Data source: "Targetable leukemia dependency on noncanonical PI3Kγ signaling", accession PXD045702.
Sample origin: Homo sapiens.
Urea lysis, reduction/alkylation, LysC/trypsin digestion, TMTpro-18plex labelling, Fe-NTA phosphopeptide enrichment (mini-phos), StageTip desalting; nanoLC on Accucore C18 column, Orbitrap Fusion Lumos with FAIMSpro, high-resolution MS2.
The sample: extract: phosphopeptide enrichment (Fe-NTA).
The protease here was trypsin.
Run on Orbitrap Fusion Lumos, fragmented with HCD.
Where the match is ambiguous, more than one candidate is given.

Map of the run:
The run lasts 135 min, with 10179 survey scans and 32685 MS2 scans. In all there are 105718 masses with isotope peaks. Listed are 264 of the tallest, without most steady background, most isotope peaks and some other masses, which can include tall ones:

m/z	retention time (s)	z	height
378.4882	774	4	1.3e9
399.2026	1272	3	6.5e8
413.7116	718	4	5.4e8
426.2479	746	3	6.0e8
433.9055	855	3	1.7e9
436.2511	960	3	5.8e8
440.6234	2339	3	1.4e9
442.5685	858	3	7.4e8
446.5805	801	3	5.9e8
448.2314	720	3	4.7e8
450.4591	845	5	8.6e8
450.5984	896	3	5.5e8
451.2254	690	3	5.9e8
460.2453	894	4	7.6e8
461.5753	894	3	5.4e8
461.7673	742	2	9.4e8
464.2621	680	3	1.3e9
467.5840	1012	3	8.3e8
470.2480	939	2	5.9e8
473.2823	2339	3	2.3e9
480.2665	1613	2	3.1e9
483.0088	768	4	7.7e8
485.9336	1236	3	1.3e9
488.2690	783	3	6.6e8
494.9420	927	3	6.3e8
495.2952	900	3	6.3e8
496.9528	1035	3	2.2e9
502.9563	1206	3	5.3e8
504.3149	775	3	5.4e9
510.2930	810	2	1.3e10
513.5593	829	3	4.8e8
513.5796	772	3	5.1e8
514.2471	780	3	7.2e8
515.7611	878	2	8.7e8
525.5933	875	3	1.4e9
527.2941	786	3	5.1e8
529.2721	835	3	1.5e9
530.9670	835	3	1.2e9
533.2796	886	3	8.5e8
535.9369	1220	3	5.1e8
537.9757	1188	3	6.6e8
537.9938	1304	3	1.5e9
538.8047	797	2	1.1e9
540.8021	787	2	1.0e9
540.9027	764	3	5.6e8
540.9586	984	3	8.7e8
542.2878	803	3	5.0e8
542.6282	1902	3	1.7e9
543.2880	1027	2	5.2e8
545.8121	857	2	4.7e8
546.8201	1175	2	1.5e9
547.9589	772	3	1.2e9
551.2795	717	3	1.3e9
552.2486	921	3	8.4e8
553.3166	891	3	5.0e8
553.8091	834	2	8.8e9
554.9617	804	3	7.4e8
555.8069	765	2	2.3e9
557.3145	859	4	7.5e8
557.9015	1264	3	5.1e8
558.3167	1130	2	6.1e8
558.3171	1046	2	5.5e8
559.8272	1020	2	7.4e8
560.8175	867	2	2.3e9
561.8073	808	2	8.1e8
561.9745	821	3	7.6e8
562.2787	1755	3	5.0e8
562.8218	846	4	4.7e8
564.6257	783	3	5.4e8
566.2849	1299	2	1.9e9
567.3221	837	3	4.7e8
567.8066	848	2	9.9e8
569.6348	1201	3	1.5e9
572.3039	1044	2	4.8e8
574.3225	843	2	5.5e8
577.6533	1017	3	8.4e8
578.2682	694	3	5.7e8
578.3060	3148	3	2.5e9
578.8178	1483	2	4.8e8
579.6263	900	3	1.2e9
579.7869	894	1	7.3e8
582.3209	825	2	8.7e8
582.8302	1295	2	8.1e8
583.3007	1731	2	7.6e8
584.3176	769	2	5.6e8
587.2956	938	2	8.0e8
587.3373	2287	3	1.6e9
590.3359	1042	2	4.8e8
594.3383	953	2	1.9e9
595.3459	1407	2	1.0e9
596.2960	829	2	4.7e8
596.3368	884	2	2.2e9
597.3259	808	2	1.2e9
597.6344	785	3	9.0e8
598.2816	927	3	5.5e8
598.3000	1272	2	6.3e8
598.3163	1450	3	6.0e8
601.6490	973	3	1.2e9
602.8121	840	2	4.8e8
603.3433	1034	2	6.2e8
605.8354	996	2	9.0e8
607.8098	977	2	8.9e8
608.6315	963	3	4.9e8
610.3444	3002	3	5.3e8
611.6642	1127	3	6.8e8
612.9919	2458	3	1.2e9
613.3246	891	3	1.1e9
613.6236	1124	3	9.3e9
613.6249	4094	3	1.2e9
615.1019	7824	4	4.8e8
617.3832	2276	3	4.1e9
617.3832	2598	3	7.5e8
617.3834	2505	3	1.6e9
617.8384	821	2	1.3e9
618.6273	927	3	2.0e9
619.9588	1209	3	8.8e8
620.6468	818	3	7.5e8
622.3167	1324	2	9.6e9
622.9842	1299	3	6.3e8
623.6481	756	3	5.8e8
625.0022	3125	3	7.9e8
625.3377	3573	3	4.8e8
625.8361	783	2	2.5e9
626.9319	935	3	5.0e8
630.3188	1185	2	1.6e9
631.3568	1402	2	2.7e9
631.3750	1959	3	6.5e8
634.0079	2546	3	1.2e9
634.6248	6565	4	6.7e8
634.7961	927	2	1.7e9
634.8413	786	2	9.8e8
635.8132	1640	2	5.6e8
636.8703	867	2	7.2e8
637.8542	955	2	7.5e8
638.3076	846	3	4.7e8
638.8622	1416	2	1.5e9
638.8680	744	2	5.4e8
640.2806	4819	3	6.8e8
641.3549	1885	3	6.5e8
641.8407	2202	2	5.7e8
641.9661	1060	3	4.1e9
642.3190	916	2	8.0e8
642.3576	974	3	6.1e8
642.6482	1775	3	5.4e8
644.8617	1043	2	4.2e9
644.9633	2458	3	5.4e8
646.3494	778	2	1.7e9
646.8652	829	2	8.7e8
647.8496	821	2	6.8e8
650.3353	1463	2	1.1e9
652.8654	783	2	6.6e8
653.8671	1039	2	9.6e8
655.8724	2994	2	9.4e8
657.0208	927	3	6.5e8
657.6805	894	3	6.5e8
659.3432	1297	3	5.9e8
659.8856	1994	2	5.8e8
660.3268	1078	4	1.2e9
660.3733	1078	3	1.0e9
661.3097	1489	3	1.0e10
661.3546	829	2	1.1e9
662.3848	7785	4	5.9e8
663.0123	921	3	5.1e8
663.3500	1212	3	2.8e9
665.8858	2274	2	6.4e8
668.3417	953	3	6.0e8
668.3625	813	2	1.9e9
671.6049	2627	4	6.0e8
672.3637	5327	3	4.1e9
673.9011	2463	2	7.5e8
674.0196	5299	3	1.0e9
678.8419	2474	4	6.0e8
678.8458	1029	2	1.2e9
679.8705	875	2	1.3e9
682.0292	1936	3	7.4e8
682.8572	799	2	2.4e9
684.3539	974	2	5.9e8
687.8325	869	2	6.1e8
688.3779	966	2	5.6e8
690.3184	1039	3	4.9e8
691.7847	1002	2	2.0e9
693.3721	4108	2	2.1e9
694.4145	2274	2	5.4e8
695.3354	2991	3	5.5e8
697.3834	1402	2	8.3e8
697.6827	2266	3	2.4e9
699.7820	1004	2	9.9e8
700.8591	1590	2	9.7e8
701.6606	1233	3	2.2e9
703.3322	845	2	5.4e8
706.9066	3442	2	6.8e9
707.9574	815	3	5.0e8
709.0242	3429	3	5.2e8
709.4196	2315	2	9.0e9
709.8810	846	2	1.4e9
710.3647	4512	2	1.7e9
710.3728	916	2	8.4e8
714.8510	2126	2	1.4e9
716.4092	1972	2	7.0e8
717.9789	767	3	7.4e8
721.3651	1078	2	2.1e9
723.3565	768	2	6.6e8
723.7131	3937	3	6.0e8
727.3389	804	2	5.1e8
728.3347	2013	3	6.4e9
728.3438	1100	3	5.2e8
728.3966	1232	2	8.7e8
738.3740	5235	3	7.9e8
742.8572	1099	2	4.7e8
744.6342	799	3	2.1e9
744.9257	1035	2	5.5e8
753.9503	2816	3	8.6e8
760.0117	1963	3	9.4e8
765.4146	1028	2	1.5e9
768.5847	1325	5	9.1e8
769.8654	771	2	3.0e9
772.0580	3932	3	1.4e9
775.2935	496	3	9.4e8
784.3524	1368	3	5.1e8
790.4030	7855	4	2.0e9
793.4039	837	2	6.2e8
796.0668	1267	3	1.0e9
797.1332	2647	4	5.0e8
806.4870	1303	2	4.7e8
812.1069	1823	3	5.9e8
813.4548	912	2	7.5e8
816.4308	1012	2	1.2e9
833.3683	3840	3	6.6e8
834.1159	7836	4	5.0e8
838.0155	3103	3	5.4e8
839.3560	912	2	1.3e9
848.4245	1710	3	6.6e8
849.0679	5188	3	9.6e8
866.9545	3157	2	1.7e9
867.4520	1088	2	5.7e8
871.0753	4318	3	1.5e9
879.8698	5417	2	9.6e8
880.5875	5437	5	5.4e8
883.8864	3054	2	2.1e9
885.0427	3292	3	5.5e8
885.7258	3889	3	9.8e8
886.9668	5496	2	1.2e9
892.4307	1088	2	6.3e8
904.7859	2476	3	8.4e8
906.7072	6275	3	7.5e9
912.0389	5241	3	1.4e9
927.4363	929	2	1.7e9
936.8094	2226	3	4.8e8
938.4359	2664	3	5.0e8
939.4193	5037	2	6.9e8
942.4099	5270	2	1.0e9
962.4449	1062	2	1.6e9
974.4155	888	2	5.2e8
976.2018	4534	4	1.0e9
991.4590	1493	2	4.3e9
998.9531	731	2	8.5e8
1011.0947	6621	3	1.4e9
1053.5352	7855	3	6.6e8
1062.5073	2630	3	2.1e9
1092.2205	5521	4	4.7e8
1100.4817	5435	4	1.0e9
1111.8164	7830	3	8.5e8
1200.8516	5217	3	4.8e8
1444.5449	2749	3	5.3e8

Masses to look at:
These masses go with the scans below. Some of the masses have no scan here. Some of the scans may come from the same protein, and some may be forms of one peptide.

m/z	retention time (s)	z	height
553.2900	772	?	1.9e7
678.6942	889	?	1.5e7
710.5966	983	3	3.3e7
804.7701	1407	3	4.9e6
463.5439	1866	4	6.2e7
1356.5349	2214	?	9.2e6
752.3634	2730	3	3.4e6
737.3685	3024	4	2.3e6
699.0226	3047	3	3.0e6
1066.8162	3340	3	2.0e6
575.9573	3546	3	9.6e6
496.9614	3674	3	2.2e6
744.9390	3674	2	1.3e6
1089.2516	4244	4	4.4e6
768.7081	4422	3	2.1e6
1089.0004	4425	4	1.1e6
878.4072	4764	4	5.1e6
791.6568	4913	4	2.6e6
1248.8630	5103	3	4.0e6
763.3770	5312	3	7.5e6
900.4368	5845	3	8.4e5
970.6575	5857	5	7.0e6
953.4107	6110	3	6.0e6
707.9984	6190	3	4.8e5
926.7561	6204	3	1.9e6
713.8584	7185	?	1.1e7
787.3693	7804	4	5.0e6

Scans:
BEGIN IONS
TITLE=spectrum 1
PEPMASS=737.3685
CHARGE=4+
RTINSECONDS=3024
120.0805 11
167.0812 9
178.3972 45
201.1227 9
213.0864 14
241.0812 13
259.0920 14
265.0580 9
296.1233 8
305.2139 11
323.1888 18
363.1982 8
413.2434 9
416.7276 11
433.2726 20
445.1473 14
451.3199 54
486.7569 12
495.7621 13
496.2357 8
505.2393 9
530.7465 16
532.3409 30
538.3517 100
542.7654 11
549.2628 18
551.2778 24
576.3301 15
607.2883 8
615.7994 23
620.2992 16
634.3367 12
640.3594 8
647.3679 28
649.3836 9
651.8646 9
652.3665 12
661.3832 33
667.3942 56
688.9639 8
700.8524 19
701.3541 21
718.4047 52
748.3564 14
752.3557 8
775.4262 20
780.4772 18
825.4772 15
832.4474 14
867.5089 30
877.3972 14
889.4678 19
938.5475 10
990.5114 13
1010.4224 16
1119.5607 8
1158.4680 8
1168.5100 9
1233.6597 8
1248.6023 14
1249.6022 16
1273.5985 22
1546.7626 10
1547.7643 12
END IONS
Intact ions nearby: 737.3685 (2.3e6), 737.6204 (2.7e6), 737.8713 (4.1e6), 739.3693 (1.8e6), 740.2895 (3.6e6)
Rank 1: [TMTpro]-QVENGGTEEVAQPS[Phospho]PTASLESK[TMTpro], 0.95
Peak labels: 451.32 = y1; 538.35 = y2; 667.39 = y3; 780.48 = y4; 867.51 = y5; 938.55 = y6; 700.85 = y10^2+; 433.27 = b1; 532.34 = b2; 661.38 = b3; 775.43 = b4; 832.45 = b5; 889.47 = b6; 990.51 = b7; 1119.56 = b8; 1248.60 = b9; 1546.76 = b12; 649.38 = y3-H2O; 651.86 = y10-H3PO4^2+; 201.12 = SL internal; 241.08 = EE-H2O internal; 259.09 = EE internal; 265.06 = PS[Phospho] internal; 305.21 = intact tag; 652.37 = y10-H3PO4^2+ M+1; 701.35 = y10^2+ M+1; 1249.60 = b9 M+1; 1547.76 = b12 M+1

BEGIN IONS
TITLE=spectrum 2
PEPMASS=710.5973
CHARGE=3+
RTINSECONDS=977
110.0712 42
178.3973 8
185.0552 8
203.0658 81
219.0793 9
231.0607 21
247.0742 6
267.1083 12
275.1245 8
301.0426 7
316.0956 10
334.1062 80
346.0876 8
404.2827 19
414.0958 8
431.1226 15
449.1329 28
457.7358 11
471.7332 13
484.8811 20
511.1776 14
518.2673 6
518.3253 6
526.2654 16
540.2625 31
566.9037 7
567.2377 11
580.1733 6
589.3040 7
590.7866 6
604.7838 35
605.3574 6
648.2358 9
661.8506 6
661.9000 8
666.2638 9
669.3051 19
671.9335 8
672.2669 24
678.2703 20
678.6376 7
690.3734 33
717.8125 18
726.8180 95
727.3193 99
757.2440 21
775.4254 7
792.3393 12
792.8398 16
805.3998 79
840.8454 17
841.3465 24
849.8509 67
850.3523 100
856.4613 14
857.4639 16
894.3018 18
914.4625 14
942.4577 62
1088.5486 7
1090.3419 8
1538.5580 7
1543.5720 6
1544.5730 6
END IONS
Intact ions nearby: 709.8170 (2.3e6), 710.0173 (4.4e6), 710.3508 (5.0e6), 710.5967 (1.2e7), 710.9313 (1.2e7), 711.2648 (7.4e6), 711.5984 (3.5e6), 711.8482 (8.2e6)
Rank 1: [TMTpro]-VNGDDHHEEDMDMS[Phospho]D, 0.99
Peak labels: 301.04 = y2; 404.28 = b1; 518.33 = b2; 690.37 = b4; 805.40 = b5; 942.46 = b6; 471.73 = b6^2+; 540.26 = b7^2+; 604.78 = b8^2+; 669.31 = b9^2+; 726.82 = b10^2+; 792.34 = b11^2+; 849.85 = b12^2+; 203.07 = y2-H3PO4; 334.11 = y3-H3PO4; 449.13 = y4-H3PO4; 580.17 = y5-H3PO4; 1090.34 = y9-H3PO4; 717.81 = b10-H2O^2+; 840.85 = b12-H2O^2+; 841.35 = b12-NH3^2+; 914.46 = a6; 219.08 = DM-CO internal; 231.06 = DD internal; 247.07 = DM internal; 267.11 = HE internal; 275.12 = HH internal; 511.18 = HEED internal; 110.07 = immonium H; 727.32 = b10^2+ M+1; 792.84 = b11^2+ M+1; 850.35 = b12^2+ M+1

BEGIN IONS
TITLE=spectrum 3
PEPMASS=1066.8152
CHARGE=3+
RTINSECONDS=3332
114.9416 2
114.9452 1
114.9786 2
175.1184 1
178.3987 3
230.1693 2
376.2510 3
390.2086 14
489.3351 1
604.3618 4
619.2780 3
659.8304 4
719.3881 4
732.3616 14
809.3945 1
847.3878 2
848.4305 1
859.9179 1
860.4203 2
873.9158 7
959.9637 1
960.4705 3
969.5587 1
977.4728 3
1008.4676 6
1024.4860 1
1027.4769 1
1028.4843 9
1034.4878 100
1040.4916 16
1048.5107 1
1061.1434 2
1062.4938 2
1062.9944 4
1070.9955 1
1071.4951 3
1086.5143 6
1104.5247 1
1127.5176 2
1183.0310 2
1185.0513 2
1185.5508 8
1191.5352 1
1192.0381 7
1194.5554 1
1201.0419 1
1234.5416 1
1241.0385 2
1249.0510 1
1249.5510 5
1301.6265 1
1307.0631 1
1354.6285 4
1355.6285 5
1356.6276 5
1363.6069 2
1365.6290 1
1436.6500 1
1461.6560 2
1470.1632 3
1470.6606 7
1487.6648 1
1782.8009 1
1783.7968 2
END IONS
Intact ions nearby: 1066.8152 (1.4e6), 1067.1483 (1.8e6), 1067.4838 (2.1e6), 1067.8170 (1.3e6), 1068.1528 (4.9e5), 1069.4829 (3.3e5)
Rank 1: [TMTpro]-ALDDEEAGGRPAMEPGNGS[Phospho]LDLGGDSAGR, 0.99
Peak labels: 175.12 = y1; 390.21 = y4; 619.28 = y7; 732.36 = y8; 847.39 = y9; 960.47 = y10; 376.25 = b1; 489.34 = b2; 604.36 = b3; 719.39 = b4; 848.43 = b5; 977.47 = b6; 1048.51 = b7; 659.83 = b10^2+; 809.39 = b13^2+; 873.92 = b14^2+; 1086.51 = y12-H3PO4; 1354.63 = y15-H3PO4; 1782.80 = y19-H3PO4; 1062.49 = y23-H3PO4^2+; 1191.54 = y25-H3PO4^2+; 1249.05 = y26-H3PO4^2+; 1301.63 = b10-NH3; 1027.48 = b18-H2O^2+; 1071.00 = b19-H3PO4^2+; 1185.05 = b21-H3PO4^2+; 1061.14 = precursor-NH3^3+; 1062.99 = y23-H3PO4^2+ M+1; 1355.63 = y15-H3PO4 M+1; 1356.63 = y15-H3PO4 M+2; 1783.80 = y19-H3PO4 M+1

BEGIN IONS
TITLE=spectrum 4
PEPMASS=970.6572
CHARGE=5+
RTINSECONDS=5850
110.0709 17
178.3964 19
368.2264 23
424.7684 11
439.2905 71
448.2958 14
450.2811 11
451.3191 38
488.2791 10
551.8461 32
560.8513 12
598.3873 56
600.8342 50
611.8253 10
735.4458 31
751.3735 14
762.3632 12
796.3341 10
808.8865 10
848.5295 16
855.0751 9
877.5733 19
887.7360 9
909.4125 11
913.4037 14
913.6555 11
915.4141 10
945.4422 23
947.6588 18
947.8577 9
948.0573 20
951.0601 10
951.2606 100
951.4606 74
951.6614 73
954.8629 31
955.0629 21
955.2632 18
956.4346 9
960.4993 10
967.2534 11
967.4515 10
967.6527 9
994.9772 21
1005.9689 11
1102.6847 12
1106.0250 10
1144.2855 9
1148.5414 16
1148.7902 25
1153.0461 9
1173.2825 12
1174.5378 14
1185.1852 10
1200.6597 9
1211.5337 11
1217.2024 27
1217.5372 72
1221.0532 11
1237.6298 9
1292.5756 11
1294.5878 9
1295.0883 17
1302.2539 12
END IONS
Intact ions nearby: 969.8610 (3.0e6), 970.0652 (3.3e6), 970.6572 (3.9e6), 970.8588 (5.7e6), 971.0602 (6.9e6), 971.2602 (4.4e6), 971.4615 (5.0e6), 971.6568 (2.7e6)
Rank 1: YSRAK[TMTpro]SPQPPVEEEDEHFDDTVVC[Carbamidomethyl]LDTYNC[Carbamidomethyl]DLHFK[TMTpro], 0.90
Peak labels: 451.32 = y1; 598.39 = y2; 735.45 = y3; 368.23 = y3^2+; 848.53 = y4; 424.77 = y4^2+; 1237.63 = y7; 751.37 = y9^2+; 808.89 = y10^2+; 945.44 = y12^2+; 994.98 = y13^2+; 967.25 = precursor-NH3^5+; 110.07 = immonium H; 967.45 = precursor-NH3^5+ M+1; 967.65 = precursor-NH3^5+ M+2

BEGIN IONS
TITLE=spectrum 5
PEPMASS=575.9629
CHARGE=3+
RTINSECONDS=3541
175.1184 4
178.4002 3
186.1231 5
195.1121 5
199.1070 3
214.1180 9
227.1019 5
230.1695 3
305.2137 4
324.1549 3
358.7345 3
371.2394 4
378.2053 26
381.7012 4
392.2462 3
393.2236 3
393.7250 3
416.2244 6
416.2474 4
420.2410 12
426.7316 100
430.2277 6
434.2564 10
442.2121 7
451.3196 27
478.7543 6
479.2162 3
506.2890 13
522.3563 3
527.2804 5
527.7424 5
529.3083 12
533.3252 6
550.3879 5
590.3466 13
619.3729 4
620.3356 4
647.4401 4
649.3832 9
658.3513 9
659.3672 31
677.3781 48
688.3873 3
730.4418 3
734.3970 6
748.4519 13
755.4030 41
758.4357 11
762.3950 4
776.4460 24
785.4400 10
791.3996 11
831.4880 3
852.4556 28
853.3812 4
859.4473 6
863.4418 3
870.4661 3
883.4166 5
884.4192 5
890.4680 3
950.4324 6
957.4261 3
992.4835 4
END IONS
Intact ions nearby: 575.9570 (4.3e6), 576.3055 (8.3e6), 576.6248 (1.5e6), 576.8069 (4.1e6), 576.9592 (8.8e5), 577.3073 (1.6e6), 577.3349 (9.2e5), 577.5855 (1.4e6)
Rank 1: [TMTpro]-DLGSVPPELTAS[Phospho]R, 0.65; [TMTpro]-DLGSVPPELT[Phospho]ASR, 0.30
The site of the modification is ambiguous.
Peak labels for the leading candidate: 175.12 = y1; 853.38 = y7; 950.43 = y8; 420.24 = b1; 533.33 = b2; 590.35 = b3; 677.38 = b4; 776.45 = b5; 416.22 = y4-H3PO4; 529.31 = y5-H3PO4; 658.35 = y6-H3PO4; 755.40 = y7-H3PO4; 378.21 = y7-H3PO4^2+; 852.46 = y8-H3PO4; 426.73 = y8-H3PO4^2+; 659.37 = b4-H2O; 758.44 = b5-H2O; 392.25 = a1; 649.38 = a4; 748.45 = a5; 863.44 = precursor^2+; 195.11 = PP internal; 199.11 = PE-CO internal; 227.10 = PE internal; 324.15 = PPE internal; 305.21 = intact tag

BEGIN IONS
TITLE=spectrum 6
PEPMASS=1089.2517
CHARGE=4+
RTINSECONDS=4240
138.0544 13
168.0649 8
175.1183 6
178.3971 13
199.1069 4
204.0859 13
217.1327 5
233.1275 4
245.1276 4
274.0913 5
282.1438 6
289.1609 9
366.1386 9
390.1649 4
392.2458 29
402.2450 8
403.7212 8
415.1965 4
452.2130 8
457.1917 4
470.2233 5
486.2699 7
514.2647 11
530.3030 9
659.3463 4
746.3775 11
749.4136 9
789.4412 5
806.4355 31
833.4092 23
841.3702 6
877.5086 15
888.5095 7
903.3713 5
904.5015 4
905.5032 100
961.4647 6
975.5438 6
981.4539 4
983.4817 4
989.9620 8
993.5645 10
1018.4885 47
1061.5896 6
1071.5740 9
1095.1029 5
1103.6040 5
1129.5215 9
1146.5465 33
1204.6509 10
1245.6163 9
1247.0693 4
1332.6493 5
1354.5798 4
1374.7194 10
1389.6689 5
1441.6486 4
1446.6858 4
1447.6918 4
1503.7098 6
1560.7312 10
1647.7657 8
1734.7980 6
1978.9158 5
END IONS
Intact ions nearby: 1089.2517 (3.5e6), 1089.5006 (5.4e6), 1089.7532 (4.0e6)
Rank 1: [TMTpro]-SPPYGVPTTST[Phospho]PYEGPTEEPFSSGGGGSVQGQSSEQLNR with an M+1 precursor, 0.55; [TMTpro]-SPPYGVPTTS[Phospho]TPYEGPTEEPFSSGGGGSVQGQSSEQLNR with an M+1 precursor, 0.35; [TMTpro]-SPPYGVPTTSTPYEGPT[Phospho]EEPFSSGGGGSVQGQSSEQLNR with an M+1 precursor, 0.05
The site of the modification is ambiguous.
Peak labels for the leading candidate: 175.12 = y1; 289.16 = y2; 402.25 = y3; 530.30 = y4; 659.35 = y5; 746.38 = y6; 833.41 = y7; 961.46 = y8; 1018.49 = y9; 1146.55 = y10; 1245.62 = y11; 1332.65 = y12; 1389.67 = y13; 1446.69 = y14; 1503.71 = y15; 1560.73 = y16; 1647.77 = y17; 1734.80 = y18; 1978.92 = y20; 989.96 = y20^2+; 392.25 = b1; 749.41 = b4; 806.44 = b5; 905.50 = b6; 1103.60 = b8; 1204.65 = b9; 1129.52 = y10-NH3; 981.45 = y20-NH3^2+; 1374.72 = b11-H3PO4; 877.51 = a6; 199.11 = PT internal; 217.13 = PF-CO internal; 245.13 = PF internal; 390.16 = PYE internal; 415.20 = PPYG internal; 457.19 = PTEE internal; 514.26 = PPYGV internal; 1447.69 = y14 M+1

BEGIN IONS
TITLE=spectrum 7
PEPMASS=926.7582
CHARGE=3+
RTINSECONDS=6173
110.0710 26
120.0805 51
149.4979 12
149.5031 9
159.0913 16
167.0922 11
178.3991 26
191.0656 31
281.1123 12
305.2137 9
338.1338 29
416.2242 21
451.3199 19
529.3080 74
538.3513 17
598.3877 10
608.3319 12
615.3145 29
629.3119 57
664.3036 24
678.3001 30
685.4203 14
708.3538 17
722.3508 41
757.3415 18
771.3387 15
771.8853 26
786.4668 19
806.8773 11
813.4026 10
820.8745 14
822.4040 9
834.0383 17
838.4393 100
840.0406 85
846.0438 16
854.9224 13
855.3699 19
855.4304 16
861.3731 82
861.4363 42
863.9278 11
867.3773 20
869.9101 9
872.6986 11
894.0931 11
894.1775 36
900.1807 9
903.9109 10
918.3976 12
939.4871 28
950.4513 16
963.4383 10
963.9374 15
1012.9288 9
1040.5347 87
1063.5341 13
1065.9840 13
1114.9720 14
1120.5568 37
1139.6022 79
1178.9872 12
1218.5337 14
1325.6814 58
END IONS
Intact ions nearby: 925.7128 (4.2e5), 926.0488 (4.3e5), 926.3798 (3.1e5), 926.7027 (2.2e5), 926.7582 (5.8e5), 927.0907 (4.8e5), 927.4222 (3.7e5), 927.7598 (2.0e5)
Rank 1: [TMTpro]-S[Phospho]FSTGS[Phospho]DLGHWVTTPPDIPGSR, 0.40; [TMTpro]-SFS[Phospho]TGS[Phospho]DLGHWVTTPPDIPGSR, 0.25; [TMTpro]-SFS[Phospho]T[Phospho]GSDLGHWVTTPPDIPGSR, 0.10; [TMTpro]-S[Phospho]FST[Phospho]GSDLGHWVTTPPDIPGSR, 0.05
The site of the modification is ambiguous.
Peak labels for the leading candidate: 416.22 = y4; 529.31 = y5; 838.44 = y8; 939.49 = y9; 1040.53 = y10; 1139.60 = y11; 1325.68 = y12; 608.33 = b3-H3PO4; 1218.53 = b9-H3PO4; 678.30 = b10-H3PO4^2+; 771.34 = b11-H3PO4^2+; 820.87 = b12-H3PO4^2+; 894.09 = precursor-H3PO4^3+; 110.07 = immonium H; 120.08 = immonium F; 159.09 = immonium W; 305.21 = intact tag

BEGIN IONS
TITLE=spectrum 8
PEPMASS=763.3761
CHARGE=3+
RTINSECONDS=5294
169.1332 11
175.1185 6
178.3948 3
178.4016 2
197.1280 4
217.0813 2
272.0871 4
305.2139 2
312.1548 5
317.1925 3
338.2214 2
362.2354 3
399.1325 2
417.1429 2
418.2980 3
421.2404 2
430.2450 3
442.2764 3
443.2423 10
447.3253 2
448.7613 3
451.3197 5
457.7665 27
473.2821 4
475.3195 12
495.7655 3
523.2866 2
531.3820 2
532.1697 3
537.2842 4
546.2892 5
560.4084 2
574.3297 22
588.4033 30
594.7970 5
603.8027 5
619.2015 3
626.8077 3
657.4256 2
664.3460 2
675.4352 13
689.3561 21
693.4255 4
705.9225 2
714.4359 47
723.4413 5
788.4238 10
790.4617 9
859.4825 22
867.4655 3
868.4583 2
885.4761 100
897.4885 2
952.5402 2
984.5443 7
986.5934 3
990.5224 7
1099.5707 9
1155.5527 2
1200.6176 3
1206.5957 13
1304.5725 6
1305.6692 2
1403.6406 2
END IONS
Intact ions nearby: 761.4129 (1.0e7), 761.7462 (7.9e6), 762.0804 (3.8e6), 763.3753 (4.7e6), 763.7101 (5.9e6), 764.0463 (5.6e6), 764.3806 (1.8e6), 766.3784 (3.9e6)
Rank 1: [TMTpro]-GLLSDS[Phospho]MTDVPVDTGVAAR, 0.99
Peak labels: 175.12 = y1; 317.19 = y3; 473.28 = y5; 574.33 = y6; 689.36 = y7; 788.42 = y8; 885.48 = y9; 443.24 = y9^2+; 984.54 = y10; 1099.57 = y11; 1200.62 = y12; 362.24 = b1; 475.32 = b2; 588.40 = b3; 675.44 = b4; 790.46 = b5; 1304.57 = b9; 1403.64 = b10; 867.47 = y9-H2O; 868.46 = y9-NH3; 657.43 = b4-H2O; 859.48 = b6-H3PO4; 990.52 = b7-H3PO4; 1206.60 = b9-H3PO4; 1305.67 = b10-H3PO4; 447.33 = a2; 560.41 = a3; 169.13 = VP-CO internal; 197.13 = VP internal; 217.08 = TD internal; 312.15 = DVP internal; 305.21 = intact tag

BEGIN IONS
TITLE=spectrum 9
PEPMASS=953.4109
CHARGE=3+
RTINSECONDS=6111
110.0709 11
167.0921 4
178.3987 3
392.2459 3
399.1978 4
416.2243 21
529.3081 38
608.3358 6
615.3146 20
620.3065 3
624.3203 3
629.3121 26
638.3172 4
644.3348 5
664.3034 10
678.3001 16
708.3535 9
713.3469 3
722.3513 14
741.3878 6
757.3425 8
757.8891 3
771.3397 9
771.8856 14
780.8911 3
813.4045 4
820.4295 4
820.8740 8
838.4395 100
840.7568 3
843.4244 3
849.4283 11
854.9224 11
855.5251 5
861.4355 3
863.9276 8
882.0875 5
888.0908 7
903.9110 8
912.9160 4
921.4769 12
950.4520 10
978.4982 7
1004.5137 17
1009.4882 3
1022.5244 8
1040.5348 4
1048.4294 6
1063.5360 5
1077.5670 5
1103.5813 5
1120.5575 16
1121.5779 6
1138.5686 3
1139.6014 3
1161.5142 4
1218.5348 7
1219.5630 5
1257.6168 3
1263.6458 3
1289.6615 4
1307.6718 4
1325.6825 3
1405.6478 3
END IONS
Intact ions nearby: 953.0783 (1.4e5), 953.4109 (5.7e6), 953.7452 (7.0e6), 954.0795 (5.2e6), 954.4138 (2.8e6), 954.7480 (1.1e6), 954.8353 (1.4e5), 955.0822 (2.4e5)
Rank 1: [TMTpro]-SFS[Phospho]TGS[Phospho]DLGHWVTT[Phospho]PPDIPGSR, 0.65; [TMTpro]-SFS[Phospho]T[Phospho]GSDLGHWVTT[Phospho]PPDIPGSR, 0.15; [TMTpro]-S[Phospho]FSTGS[Phospho]DLGHWVTT[Phospho]PPDIPGSR, 0.05; [TMTpro]-SFST[Phospho]GS[Phospho]DLGHWVTT[Phospho]PPDIPGSR, 0.05
The site of the modification is ambiguous.
Peak labels for the leading candidate: 416.22 = y4; 529.31 = y5; 644.33 = y6; 741.39 = y7; 838.44 = y8; 1219.56 = y11; 1405.65 = y12; 392.25 = b1; 399.20 = y4-NH3; 820.43 = y8-H2O; 921.48 = y9-H3PO4; 1022.52 = y10-H3PO4; 1307.67 = y12-H3PO4; 608.34 = b3-H3PO4; 1048.43 = b7-H3PO4; 1161.51 = b8-H3PO4; 1218.53 = b9-H3PO4; 678.30 = b10-H3PO4^2+; 771.34 = b11-H3PO4^2+; 820.87 = b12-H3PO4^2+; 110.07 = immonium H

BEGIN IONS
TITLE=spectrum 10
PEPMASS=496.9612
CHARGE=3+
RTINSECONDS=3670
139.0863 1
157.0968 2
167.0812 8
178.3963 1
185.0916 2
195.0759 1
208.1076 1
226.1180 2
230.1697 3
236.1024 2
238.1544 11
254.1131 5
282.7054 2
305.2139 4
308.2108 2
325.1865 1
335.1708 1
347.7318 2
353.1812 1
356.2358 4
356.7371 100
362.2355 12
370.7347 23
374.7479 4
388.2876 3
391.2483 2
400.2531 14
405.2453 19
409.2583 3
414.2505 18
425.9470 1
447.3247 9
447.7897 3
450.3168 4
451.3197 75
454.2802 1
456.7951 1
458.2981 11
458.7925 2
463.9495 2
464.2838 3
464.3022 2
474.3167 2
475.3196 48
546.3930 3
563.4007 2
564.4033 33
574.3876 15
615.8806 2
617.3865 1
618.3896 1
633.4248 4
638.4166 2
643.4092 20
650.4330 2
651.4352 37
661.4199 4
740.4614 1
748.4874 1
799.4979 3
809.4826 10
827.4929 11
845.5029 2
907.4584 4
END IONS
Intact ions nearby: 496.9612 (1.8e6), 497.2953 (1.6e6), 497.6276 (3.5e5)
Rank 1: [TMTpro]-GLVS[Phospho]PSLK[TMTpro], 0.99
Peak labels: 451.32 = y1; 564.40 = y2; 282.71 = y2^2+; 651.44 = y3; 748.49 = y4; 374.75 = y4^2+; 362.24 = b1; 475.32 = b2; 574.39 = b3; 633.42 = y3-H2O; 409.26 = y5-H3PO4^2+; 458.79 = y6-H3PO4^2+; 643.41 = b4-H3PO4; 740.46 = b5-H3PO4; 827.49 = b6-H3PO4; 907.46 = b6-H2O; 447.32 = a2; 546.39 = a3; 464.30 = precursor-H3PO4^3+; 157.10 = PS-CO internal; 167.08 = PS-H2O internal; 185.09 = PS internal; 305.21 = intact tag

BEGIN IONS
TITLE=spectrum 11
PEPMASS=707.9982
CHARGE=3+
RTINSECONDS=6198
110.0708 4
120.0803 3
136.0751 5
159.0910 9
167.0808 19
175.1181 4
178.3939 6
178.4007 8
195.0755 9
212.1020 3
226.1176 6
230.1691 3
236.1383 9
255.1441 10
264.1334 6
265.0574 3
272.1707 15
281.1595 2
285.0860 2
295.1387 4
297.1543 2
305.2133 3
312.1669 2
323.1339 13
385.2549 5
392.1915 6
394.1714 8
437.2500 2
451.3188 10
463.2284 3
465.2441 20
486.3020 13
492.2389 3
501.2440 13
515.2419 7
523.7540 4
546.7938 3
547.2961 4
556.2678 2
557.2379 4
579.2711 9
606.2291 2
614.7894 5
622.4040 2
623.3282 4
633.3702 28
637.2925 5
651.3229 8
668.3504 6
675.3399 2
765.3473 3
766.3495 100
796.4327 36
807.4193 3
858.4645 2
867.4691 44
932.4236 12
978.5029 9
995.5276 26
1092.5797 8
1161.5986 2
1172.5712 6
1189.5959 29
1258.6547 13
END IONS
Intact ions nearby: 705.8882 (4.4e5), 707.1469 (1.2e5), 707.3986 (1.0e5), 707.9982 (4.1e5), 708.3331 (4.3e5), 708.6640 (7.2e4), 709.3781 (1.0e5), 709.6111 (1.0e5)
Rank 1: [TMTpro]-C[Carbamidomethyl]WDPS[Phospho]PQAYFTLPR, 0.99
Peak labels: 175.12 = y1; 272.17 = y2; 385.25 = y3; 486.30 = y4; 633.37 = y5; 796.43 = y6; 867.47 = y7; 995.53 = y8; 1092.58 = y9; 546.79 = y9^2+; 465.24 = b1; 651.32 = b2; 766.35 = b3; 255.14 = y2-NH3; 978.50 = y8-NH3; 1161.60 = y10-H3PO4; 1258.65 = y11-H3PO4; 932.42 = b5-H3PO4; 437.25 = a1; 623.33 = a2; 675.34 = precursor-H3PO4^3+; 226.12 = PQ internal; 265.06 = PS[Phospho] internal; 297.15 = PQA internal; 120.08 = immonium F; 136.08 = immonium Y; 159.09 = immonium W; 305.21 = intact tag; 547.30 = y9^2+ M+1

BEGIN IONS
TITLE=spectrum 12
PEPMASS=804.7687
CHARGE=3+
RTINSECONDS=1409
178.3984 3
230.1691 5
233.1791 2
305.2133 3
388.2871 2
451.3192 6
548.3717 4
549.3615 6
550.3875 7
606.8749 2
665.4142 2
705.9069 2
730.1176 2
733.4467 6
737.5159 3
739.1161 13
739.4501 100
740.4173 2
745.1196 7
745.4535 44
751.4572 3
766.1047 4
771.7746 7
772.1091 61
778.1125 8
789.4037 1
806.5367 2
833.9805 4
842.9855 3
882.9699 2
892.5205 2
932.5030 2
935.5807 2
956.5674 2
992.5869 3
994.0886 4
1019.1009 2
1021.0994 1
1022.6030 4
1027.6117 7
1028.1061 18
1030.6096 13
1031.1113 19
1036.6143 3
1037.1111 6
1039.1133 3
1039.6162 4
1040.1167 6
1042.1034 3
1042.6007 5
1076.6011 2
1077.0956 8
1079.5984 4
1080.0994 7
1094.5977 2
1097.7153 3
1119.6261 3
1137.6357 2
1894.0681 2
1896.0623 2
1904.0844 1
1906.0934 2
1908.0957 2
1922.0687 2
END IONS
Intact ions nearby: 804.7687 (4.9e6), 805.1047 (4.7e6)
Rank 1: [TMTpro]-K[TMTpro]S[Phospho]ES[Phospho]DK[TMTpro]DVK[TMTpro], 0.99
Peak labels: 451.32 = y1; 550.39 = y2; 665.41 = y3; 1097.72 = y4; 549.36 = y4^2+; 606.87 = y5^2+; 737.52 = b1; 705.91 = y7-H3PO4^2+; 789.40 = y8-H3PO4^2+; 806.54 = b2-H3PO4; 935.58 = b3-H3PO4; 882.97 = b7-H3PO4^2+; 932.50 = b8-H3PO4^2+; 772.11 = precursor-H3PO4^3+; 305.21 = intact tag

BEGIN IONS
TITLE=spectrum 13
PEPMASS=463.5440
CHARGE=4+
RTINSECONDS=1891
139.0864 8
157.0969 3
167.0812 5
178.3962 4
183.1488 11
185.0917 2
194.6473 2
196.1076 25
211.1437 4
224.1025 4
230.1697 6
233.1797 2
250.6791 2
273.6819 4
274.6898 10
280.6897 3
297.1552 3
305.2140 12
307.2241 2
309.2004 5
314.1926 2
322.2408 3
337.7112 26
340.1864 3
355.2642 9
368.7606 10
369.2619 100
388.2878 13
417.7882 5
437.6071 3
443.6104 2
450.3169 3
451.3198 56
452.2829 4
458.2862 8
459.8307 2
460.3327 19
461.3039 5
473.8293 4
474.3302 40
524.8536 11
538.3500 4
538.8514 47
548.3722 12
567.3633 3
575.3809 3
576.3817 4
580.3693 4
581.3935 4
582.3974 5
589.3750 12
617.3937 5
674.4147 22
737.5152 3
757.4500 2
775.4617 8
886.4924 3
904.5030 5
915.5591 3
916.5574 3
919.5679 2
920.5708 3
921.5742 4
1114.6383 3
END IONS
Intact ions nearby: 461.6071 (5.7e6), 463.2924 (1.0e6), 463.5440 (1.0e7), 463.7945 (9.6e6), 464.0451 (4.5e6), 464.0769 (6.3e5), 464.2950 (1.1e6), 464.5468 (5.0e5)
Rank 1: [TMTpro]-K[TMTpro]PIETGS[Dehydrated]PK[TMTpro], 0.90
Peak labels: 451.32 = y1; 548.37 = y2; 274.69 = y2^2+; 617.39 = y3; 309.20 = y3^2+; 674.41 = y4; 337.71 = y4^2+; 775.46 = y5; 904.50 = y6; 1114.64 = y8; 737.52 = b1; 369.26 = b1^2+; 417.79 = b2^2+; 474.33 = b3^2+; 538.85 = b4^2+; 589.38 = b5^2+; 757.45 = y5-H2O; 886.49 = y6-H2O; 580.37 = b5-H2O^2+; 139.09 = S[Dehydrated]P-CO internal; 167.08 = S[Dehydrated]P internal; 183.15 = PI-CO internal; 211.14 = PI internal; 224.10 = GS[Dehydrated]P internal; 340.19 = PIE internal; 305.21 = intact tag

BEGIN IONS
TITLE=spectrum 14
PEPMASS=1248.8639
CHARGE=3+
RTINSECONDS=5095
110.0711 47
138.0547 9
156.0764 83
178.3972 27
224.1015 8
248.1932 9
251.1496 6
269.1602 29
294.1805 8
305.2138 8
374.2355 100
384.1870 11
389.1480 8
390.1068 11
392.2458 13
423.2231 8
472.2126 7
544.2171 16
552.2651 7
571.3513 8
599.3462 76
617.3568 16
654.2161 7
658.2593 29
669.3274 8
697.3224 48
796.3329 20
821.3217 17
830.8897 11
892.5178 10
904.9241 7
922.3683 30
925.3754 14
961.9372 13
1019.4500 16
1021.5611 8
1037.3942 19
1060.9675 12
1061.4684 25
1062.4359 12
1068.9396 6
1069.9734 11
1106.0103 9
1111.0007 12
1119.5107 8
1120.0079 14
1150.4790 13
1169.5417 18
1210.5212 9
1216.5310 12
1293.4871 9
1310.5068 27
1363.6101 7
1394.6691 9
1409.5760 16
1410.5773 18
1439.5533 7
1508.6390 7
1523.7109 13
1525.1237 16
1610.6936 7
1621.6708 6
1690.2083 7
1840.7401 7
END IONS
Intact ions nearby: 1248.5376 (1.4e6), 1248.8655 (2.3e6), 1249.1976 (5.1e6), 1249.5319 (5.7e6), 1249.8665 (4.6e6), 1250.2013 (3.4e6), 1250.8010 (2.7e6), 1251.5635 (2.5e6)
Rank 1: [TMTpro]-S[Phospho]PQPPVEEEDEHFDDTVVC[Carbamidomethyl]LDTYNC[Carbamidomethyl]DLH, 0.99
Peak labels: 156.08 = y1; 269.16 = y2; 384.19 = y3; 544.22 = y4; 658.26 = y5; 821.32 = y6; 922.37 = y7; 1037.39 = y8; 1150.48 = y9; 1310.51 = y10; 1409.58 = y11; 1508.64 = y12; 1062.44 = y17^2+; 472.21 = b1; 697.32 = b3; 251.15 = y2-H2O; 1293.49 = y10-NH3; 599.35 = b3-H3PO4; 892.52 = b6-H3PO4; 1021.56 = b7-H3PO4; 1394.67 = b10-H3PO4; 1523.71 = b11-H3PO4; 830.89 = b12-H3PO4^2+; 961.94 = b14-H3PO4^2+; 1019.45 = b15-H3PO4^2+; 1069.97 = b16-H3PO4^2+; 1119.51 = b17-H3PO4^2+; 669.33 = a3; 294.18 = PPV internal; 389.15 = C[Carbamidomethyl]LD internal; 390.11 = NC[Carbamidomethyl]D internal; 423.22 = PPVE internal; 552.27 = PPVEE internal; 110.07 = immonium H; 305.21 = intact tag; 1120.01 = b17-H3PO4^2+ M+1; 1410.58 = y11 M+1

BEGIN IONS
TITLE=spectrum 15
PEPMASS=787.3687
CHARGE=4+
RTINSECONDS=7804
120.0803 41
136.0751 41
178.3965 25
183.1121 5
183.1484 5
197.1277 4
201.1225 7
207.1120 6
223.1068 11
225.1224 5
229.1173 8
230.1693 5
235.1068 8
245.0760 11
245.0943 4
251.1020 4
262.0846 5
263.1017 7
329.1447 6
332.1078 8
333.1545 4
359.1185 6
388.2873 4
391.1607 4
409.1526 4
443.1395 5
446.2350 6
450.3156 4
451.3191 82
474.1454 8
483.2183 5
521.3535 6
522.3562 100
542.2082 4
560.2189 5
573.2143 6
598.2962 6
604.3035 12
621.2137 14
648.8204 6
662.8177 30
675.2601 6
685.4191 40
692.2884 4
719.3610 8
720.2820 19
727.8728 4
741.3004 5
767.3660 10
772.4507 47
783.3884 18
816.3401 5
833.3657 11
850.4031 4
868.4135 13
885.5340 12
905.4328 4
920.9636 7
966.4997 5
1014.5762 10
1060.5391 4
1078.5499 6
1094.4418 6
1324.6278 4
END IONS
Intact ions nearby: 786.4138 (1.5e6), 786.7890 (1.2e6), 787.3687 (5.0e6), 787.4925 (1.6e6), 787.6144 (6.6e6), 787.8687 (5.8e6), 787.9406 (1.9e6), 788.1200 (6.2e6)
Rank 1: FDENDVITC[Carbamidomethyl]FANFESDEVELSYAK[TMTpro], 0.90
Peak labels: 451.32 = y1; 522.36 = y2; 685.42 = y3; 772.45 = y4; 885.53 = y5; 1014.58 = y6; 263.10 = b2; 621.21 = b5; 720.28 = b6; 833.37 = b7; 1094.44 = b9; 245.09 = b2-H2O; 816.34 = b7-NH3; 235.11 = a2; 692.29 = a6; 183.11 = LS-H2O internal; 201.12 = LS internal; 223.11 = SY-CO internal; 229.12 = EV internal; 245.08 = DE internal; 251.10 = SY internal; 262.08 = TC[Carbamidomethyl] internal; 329.14 = NDV internal; 332.11 = ESD internal; 333.15 = FAN internal; 359.12 = DEN internal; 391.16 = NFE internal; 409.15 = TC[Carbamidomethyl]F internal; 474.15 = DEND internal; 120.08 = immonium F; 136.08 = immonium Y

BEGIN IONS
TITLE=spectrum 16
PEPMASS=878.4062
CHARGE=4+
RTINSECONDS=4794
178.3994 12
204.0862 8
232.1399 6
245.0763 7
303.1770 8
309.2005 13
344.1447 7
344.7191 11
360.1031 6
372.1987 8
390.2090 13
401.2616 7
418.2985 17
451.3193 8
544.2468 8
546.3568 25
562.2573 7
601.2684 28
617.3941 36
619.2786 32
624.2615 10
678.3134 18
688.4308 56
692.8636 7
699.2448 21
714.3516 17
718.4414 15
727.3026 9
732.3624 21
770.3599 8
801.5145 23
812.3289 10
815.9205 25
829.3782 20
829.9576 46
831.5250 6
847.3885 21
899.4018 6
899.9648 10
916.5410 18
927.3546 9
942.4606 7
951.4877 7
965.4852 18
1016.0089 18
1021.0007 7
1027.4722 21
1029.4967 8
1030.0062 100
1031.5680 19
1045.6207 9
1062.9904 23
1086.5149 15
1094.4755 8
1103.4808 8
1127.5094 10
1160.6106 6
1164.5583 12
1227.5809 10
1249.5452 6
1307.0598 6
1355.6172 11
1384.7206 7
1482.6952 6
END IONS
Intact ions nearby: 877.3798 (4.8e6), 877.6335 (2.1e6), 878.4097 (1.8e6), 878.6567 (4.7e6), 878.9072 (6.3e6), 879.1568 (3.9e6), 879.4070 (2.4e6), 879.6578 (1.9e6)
Relative to scan 3, the neutral mass is about 312.17 Da heavier. Shifted by that mass: scan 3's b1 to 688.43 (b4 here), b2 to 801.51 (b5 here), b3 to 916.54 (b6 here), b4 to 1031.57 (b7 here), b5 to 1160.61 (b8 here).
Rank 1: [TMTpro]-LQAALDDEEAGGRPAMEPGNGSLDLGGDS[Phospho]AGR, 0.98
Peak labels: 232.14 = y2; 303.18 = y3; 699.24 = y7; 812.33 = y8; 927.35 = y9; 418.30 = b1; 546.36 = b2; 617.39 = b3; 688.43 = b4; 801.51 = b5; 916.54 = b6; 1031.57 = b7; 1160.61 = b8; 815.92 = b13^2+; 899.96 = b15^2+; 965.49 = b16^2+; 1030.01 = b17^2+; 372.20 = y4-H3PO4; 544.25 = y6-H3PO4; 601.27 = y7-H3PO4; 714.35 = y8-H3PO4; 829.38 = y9-H3PO4; 942.46 = y10-H3PO4; 1029.50 = y11-H3PO4; 1086.51 = y12-H3PO4; 1021.00 = b17-H2O^2+; 1227.58 = b22-NH3^2+; 245.08 = DE internal; 344.14 = LDD internal; 360.10 = DDE internal

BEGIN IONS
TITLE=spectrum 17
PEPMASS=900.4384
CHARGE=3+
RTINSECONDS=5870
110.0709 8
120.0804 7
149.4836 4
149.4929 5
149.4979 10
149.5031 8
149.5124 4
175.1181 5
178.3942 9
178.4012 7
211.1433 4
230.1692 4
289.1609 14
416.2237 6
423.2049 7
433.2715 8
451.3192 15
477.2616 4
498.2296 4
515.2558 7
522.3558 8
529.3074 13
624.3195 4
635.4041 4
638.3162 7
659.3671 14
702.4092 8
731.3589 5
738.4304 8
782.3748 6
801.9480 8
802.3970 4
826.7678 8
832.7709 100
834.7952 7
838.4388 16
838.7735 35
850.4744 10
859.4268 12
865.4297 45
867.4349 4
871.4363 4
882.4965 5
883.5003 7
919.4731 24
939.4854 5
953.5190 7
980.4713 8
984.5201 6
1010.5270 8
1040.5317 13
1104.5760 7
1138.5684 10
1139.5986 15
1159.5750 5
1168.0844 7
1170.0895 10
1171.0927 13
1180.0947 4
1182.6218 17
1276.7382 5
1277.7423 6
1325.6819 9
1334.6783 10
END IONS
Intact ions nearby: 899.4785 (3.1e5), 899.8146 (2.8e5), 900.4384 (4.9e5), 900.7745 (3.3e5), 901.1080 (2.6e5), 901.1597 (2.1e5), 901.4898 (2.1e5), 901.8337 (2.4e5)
Rank 1: [TMTpro]-SFS[Phospho]TGSDLGHWVTTPPDIPGSR with an M+1 precursor, 0.35; [TMTpro]-S[Phospho]FSTGSDLGHWVTTPPDIPGSR with an M+1 precursor, 0.25; [TMTpro]-SFSTGS[Phospho]DLGHWVTTPPDIPGSR with an M+1 precursor, 0.20; [TMTpro]-SFST[Phospho]GSDLGHWVTTPPDIPGSR with an M+1 precursor, 0.10
The site of the modification is ambiguous.
Peak labels for the leading candidate: 175.12 = y1; 416.22 = y4; 529.31 = y5; 838.44 = y8; 939.49 = y9; 1040.53 = y10; 1139.60 = y11; 1325.68 = y12; 865.43 = y16-H2O^2+; 1138.57 = b9-H3PO4; 638.32 = b10-H3PO4^2+; 731.36 = b11-H3PO4^2+; 1170.09 = b20-H3PO4^2+; 867.43 = precursor-H3PO4^3+; 110.07 = immonium H; 120.08 = immonium F

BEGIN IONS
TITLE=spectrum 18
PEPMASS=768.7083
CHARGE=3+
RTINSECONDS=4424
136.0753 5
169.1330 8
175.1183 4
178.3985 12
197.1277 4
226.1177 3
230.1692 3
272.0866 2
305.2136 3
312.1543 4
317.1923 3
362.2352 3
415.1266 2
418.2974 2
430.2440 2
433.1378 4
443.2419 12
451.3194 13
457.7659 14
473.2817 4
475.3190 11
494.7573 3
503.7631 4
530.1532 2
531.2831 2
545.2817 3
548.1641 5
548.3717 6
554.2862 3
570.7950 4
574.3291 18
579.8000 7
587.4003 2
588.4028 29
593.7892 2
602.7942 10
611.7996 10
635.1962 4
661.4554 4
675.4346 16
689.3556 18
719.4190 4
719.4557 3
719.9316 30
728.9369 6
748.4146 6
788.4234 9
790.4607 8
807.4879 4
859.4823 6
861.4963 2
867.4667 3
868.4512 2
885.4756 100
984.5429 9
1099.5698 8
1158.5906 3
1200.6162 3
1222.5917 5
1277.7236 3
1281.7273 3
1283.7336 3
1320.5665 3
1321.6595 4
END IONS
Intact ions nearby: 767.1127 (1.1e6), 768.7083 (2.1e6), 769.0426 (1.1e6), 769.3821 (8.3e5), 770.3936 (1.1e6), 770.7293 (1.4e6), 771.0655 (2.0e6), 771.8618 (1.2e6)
Relative to scan 8, the neutral mass is about 16.00 Da heavier. Shared peaks include that scan's y6, y7, y8, y9, y9^2+, y10, y11 and y12. Shifted by that mass: scan 8's b9 to 1320.57.
Rank 1: [TMTpro]-GLLSDS[Phospho]M[Oxidation]TDVPVDTGVAAR, 0.99
Peak labels: 175.12 = y1; 317.19 = y3; 473.28 = y5; 574.33 = y6; 689.36 = y7; 788.42 = y8; 885.48 = y9; 443.24 = y9^2+; 984.54 = y10; 1099.57 = y11; 1200.62 = y12; 362.24 = b1; 475.32 = b2; 588.40 = b3; 675.43 = b4; 790.46 = b5; 1320.57 = b9; 867.47 = y9-H2O; 868.45 = y9-NH3; 859.48 = b6-H3PO4; 1222.59 = b9-H3PO4; 1321.66 = b10-H3PO4; 169.13 = VP-CO internal; 197.13 = VP internal; 312.15 = DVP internal; 305.21 = intact tag

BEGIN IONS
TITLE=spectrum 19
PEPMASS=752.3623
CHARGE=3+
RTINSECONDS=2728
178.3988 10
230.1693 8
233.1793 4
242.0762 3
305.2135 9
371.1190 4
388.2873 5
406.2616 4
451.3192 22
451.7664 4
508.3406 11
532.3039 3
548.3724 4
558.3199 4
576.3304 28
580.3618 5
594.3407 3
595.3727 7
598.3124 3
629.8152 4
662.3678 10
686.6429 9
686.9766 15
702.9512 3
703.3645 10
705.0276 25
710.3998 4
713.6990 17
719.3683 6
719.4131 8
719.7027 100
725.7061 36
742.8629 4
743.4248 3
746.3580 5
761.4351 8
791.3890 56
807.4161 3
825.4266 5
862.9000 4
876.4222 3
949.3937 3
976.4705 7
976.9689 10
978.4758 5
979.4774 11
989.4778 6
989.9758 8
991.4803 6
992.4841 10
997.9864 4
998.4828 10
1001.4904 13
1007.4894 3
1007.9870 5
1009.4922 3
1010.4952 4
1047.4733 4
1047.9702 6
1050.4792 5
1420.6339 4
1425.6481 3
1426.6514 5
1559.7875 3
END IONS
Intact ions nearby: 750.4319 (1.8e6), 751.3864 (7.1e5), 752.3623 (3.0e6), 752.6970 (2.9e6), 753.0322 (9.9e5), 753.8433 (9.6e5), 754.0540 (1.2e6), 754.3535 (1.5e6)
Rank 1: none found

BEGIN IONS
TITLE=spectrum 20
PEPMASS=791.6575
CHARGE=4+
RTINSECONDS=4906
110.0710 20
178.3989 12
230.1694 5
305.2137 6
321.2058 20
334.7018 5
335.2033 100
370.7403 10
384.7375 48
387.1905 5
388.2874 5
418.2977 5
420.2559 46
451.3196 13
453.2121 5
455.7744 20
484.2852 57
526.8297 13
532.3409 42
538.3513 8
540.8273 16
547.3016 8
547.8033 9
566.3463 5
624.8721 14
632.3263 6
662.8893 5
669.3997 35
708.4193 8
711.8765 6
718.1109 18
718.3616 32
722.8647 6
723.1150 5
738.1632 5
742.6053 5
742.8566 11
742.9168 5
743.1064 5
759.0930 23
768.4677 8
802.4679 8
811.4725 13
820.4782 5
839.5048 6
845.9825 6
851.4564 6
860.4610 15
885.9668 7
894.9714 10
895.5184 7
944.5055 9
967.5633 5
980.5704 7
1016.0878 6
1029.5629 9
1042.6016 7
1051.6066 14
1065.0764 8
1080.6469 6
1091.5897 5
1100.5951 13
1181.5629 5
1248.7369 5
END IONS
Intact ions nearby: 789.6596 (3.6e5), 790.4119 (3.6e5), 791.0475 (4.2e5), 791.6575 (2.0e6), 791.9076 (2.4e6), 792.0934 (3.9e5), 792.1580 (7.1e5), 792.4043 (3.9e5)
Rank 1: [TMTpro]-LNHVAAGLVS[Phospho]PSLK[TMTpro]S[Phospho]DTS[Phospho]SK[TMTpro], 0.55; [TMTpro]-LNHVAAGLVS[Phospho]PSLK[TMTpro]S[Phospho]DT[Phospho]SSK[TMTpro], 0.30
The site of the modification is ambiguous.
Peak labels for the leading candidate: 451.32 = y1; 538.35 = y2; 418.30 = b1; 532.34 = b2; 669.40 = b3; 335.20 = b3^2+; 768.47 = b4; 384.74 = b4^2+; 839.50 = b5; 420.26 = b5^2+; 455.77 = b6^2+; 967.56 = b7; 484.29 = b7^2+; 1080.65 = b8; 540.83 = b8^2+; 708.42 = y4-H3PO4; 711.88 = y7-H3PO4^2+; 860.46 = y10-H3PO4^2+; 1248.74 = b10-H3PO4; 624.87 = b10-H3PO4^2+; 110.07 = immonium H; 305.21 = intact tag

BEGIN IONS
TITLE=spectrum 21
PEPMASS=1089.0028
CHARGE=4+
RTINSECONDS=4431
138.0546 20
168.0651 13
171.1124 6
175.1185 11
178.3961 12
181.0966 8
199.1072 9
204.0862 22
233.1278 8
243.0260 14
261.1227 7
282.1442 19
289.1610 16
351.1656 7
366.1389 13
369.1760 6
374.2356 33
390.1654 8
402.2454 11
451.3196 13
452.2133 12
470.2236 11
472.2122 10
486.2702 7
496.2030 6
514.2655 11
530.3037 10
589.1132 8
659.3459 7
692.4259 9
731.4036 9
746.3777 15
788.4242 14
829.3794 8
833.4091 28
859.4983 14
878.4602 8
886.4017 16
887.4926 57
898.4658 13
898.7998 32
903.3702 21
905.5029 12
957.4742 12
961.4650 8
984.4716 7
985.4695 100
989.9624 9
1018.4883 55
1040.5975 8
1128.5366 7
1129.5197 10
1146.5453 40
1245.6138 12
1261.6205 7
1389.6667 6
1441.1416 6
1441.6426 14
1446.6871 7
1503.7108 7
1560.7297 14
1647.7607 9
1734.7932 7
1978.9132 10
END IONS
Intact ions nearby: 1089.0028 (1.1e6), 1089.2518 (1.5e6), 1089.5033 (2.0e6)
Rank 1: [TMTpro]-S[Phospho]PPYGVPTTSTPYEGPTEEPFSSGGGGSVQGQSSEQLNR, 0.99
Peak labels: 175.12 = y1; 289.16 = y2; 402.25 = y3; 530.30 = y4; 659.35 = y5; 746.38 = y6; 833.41 = y7; 961.47 = y8; 1018.49 = y9; 1146.55 = y10; 1245.61 = y11; 1389.67 = y13; 1446.69 = y14; 1503.71 = y15; 1560.73 = y16; 1647.76 = y17; 1734.79 = y18; 1978.91 = y20; 989.96 = y20^2+; 1441.14 = y28^2+; 472.21 = b1; 829.38 = b4; 886.40 = b5; 985.47 = b6; 1128.54 = y10-H2O; 1129.52 = y10-NH3; 731.40 = b4-H3PO4; 788.42 = b5-H3PO4; 887.49 = b6-H3PO4; 957.47 = a6; 171.11 = PT-CO internal; 181.10 = PT-H2O internal; 199.11 = PT internal; 233.13 = PY-CO internal; 261.12 = PY internal; 390.17 = PYE internal; 514.27 = PPYGV internal; 1441.64 = y28^2+ M+1

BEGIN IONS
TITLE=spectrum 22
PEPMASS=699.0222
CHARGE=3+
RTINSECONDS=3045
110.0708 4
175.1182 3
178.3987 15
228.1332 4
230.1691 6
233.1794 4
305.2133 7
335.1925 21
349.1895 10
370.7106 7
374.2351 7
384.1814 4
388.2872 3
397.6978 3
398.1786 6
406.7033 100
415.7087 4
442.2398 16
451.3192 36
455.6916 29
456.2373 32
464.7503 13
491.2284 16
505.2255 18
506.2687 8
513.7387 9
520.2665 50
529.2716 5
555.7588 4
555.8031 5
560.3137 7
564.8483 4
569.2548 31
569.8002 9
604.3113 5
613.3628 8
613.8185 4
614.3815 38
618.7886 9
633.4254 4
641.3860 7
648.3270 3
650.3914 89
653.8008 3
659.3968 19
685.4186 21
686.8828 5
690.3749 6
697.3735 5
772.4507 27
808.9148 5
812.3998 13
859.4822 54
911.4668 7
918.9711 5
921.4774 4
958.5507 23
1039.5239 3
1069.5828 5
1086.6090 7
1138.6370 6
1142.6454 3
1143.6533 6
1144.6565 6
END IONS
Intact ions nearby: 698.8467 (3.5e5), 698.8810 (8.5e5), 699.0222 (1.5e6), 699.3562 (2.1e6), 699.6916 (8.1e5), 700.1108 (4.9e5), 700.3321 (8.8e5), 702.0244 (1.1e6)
Rank 1: [TMTpro]-S[Phospho]WHDVQVSSAYK[TMTpro], 0.99
Peak labels: 451.32 = y1; 614.38 = y2; 685.42 = y3; 772.45 = y4; 859.48 = y5; 958.55 = y6; 1086.61 = y7; 398.18 = b3^2+; 455.69 = b4^2+; 505.23 = b5^2+; 569.25 = b6^2+; 618.79 = b7^2+; 1069.58 = y7-NH3; 560.31 = b2-H3PO4; 697.37 = b3-H3PO4; 349.19 = b3-H3PO4^2+; 812.40 = b4-H3PO4; 406.70 = b4-H3PO4^2+; 911.47 = b5-H3PO4; 456.24 = b5-H3PO4^2+; 1039.52 = b6-H3PO4; 520.27 = b6-H3PO4^2+; 569.80 = b7-H3PO4^2+; 228.13 = VQ internal; 110.07 = immonium H; 305.21 = intact tag

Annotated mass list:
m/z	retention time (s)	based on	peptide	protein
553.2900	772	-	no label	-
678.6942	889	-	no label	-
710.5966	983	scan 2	[TMTpro]-VNGDDHHEEDMDMS[Phospho]D	SRSF11
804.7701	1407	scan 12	[TMTpro]-K[TMTpro]S[Phospho]ES[Phospho]DK[TMTpro]DVK[TMTpro]	SRSF11
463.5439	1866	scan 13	[TMTpro]-K[TMTpro]PIETGS[Dehydrated]PK[TMTpro]	SRSF11
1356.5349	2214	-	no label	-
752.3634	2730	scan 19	no label	-
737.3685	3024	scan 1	[TMTpro]-QVENGGTEEVAQPS[Phospho]PTASLESK[TMTpro]	MICALL1
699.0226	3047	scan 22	[TMTpro]-S[Phospho]WHDVQVSSAYK[TMTpro]	a variant or close relative of TPD52L2
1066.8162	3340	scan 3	[TMTpro]-ALDDEEAGGRPAMEPGNGS[Phospho]LDLGGDSAGR	HNRNPU
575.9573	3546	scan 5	[TMTpro]-DLGSVPPELTAS[Phospho]R (site uncertain)	DVL2
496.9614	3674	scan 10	[TMTpro]-GLVS[Phospho]PSLK[TMTpro]	SRSF11
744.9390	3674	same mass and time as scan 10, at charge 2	[TMTpro]-GLVS[Phospho]PSLK[TMTpro]	SRSF11
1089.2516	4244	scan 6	[TMTpro]-SPPYGVPTTST[Phospho]PYEGPTEEPFSSGGGGSVQGQSSEQLNR with an M+1 precursor (site uncertain)	SLC25A46
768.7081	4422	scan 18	[TMTpro]-GLLSDS[Phospho]M[Oxidation]TDVPVDTGVAAR	TPD52L2
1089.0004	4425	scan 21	[TMTpro]-S[Phospho]PPYGVPTTSTPYEGPTEEPFSSGGGGSVQGQSSEQLNR	SLC25A46
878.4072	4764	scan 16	[TMTpro]-LQAALDDEEAGGRPAMEPGNGSLDLGGDS[Phospho]AGR	HNRNPU
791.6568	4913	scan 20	[TMTpro]-LNHVAAGLVS[Phospho]PSLK[TMTpro]S[Phospho]DTS[Phospho]SK[TMTpro] (site uncertain)	SRSF11
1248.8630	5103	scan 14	[TMTpro]-S[Phospho]PQPPVEEEDEHFDDTVVC[Carbamidomethyl]LDTYNC[Carbamidomethyl]DLH	HNRNPU
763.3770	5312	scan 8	[TMTpro]-GLLSDS[Phospho]MTDVPVDTGVAAR	TPD52L2
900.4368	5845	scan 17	[TMTpro]-SFS[Phospho]TGSDLGHWVTTPPDIPGSR with an M+1 precursor (site uncertain)	SLC25A46
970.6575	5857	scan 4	YSRAK[TMTpro]SPQPPVEEEDEHFDDTVVC[Carbamidomethyl]LDTYNC[Carbamidomethyl]DLHFK[TMTpro]	HNRNPU
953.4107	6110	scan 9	[TMTpro]-SFS[Phospho]TGS[Phospho]DLGHWVTT[Phospho]PPDIPGSR (site uncertain)	SLC25A46
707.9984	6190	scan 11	[TMTpro]-C[Carbamidomethyl]WDPS[Phospho]PQAYFTLPR	DVL2
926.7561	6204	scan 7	[TMTpro]-S[Phospho]FSTGS[Phospho]DLGHWVTTPPDIPGSR (only a guess)	SLC25A46, if the peptide is right
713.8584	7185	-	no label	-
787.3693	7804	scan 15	FDENDVITC[Carbamidomethyl]FANFESDEVELSYAK[TMTpro]	HNRNPU

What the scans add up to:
- Scans 2, 10, 12, 13 and 20: 5 peptides of Serine/arginine-rich splicing factor 11 (SRSF11, Q05519). These scans cover residues 198-217, 411-419, 443-451 and 470-484 of its 484 residues.
- Scans 3, 4, 14, 15 and 16: 5 peptides of Heterogeneous nuclear ribonucleoprotein U (HNRNPU, Q00839). These scans cover residues 38-69, 266-300 and 400-423 of its 825 residues.
- Scans 5 and 11: 2 peptides of Segment polarity protein dishevelled homolog DVL-2 (DVL2, O14641). These scans cover residues 354-367 and 706-718 of its 736 residues.
- Scans 6, 9, 17 and 21: 2 peptides of Mitochondrial outer membrane protein SLC25A46 (SLC25A46, Q96AG3). These scans cover residues 32-53 and 61-99 of its 418 residues. Scan 7 may belong here too.
- Scans 8, 18 and 22: 2 peptides of Tumor protein D54 (TPD52L2, O43399) or of its close relatives.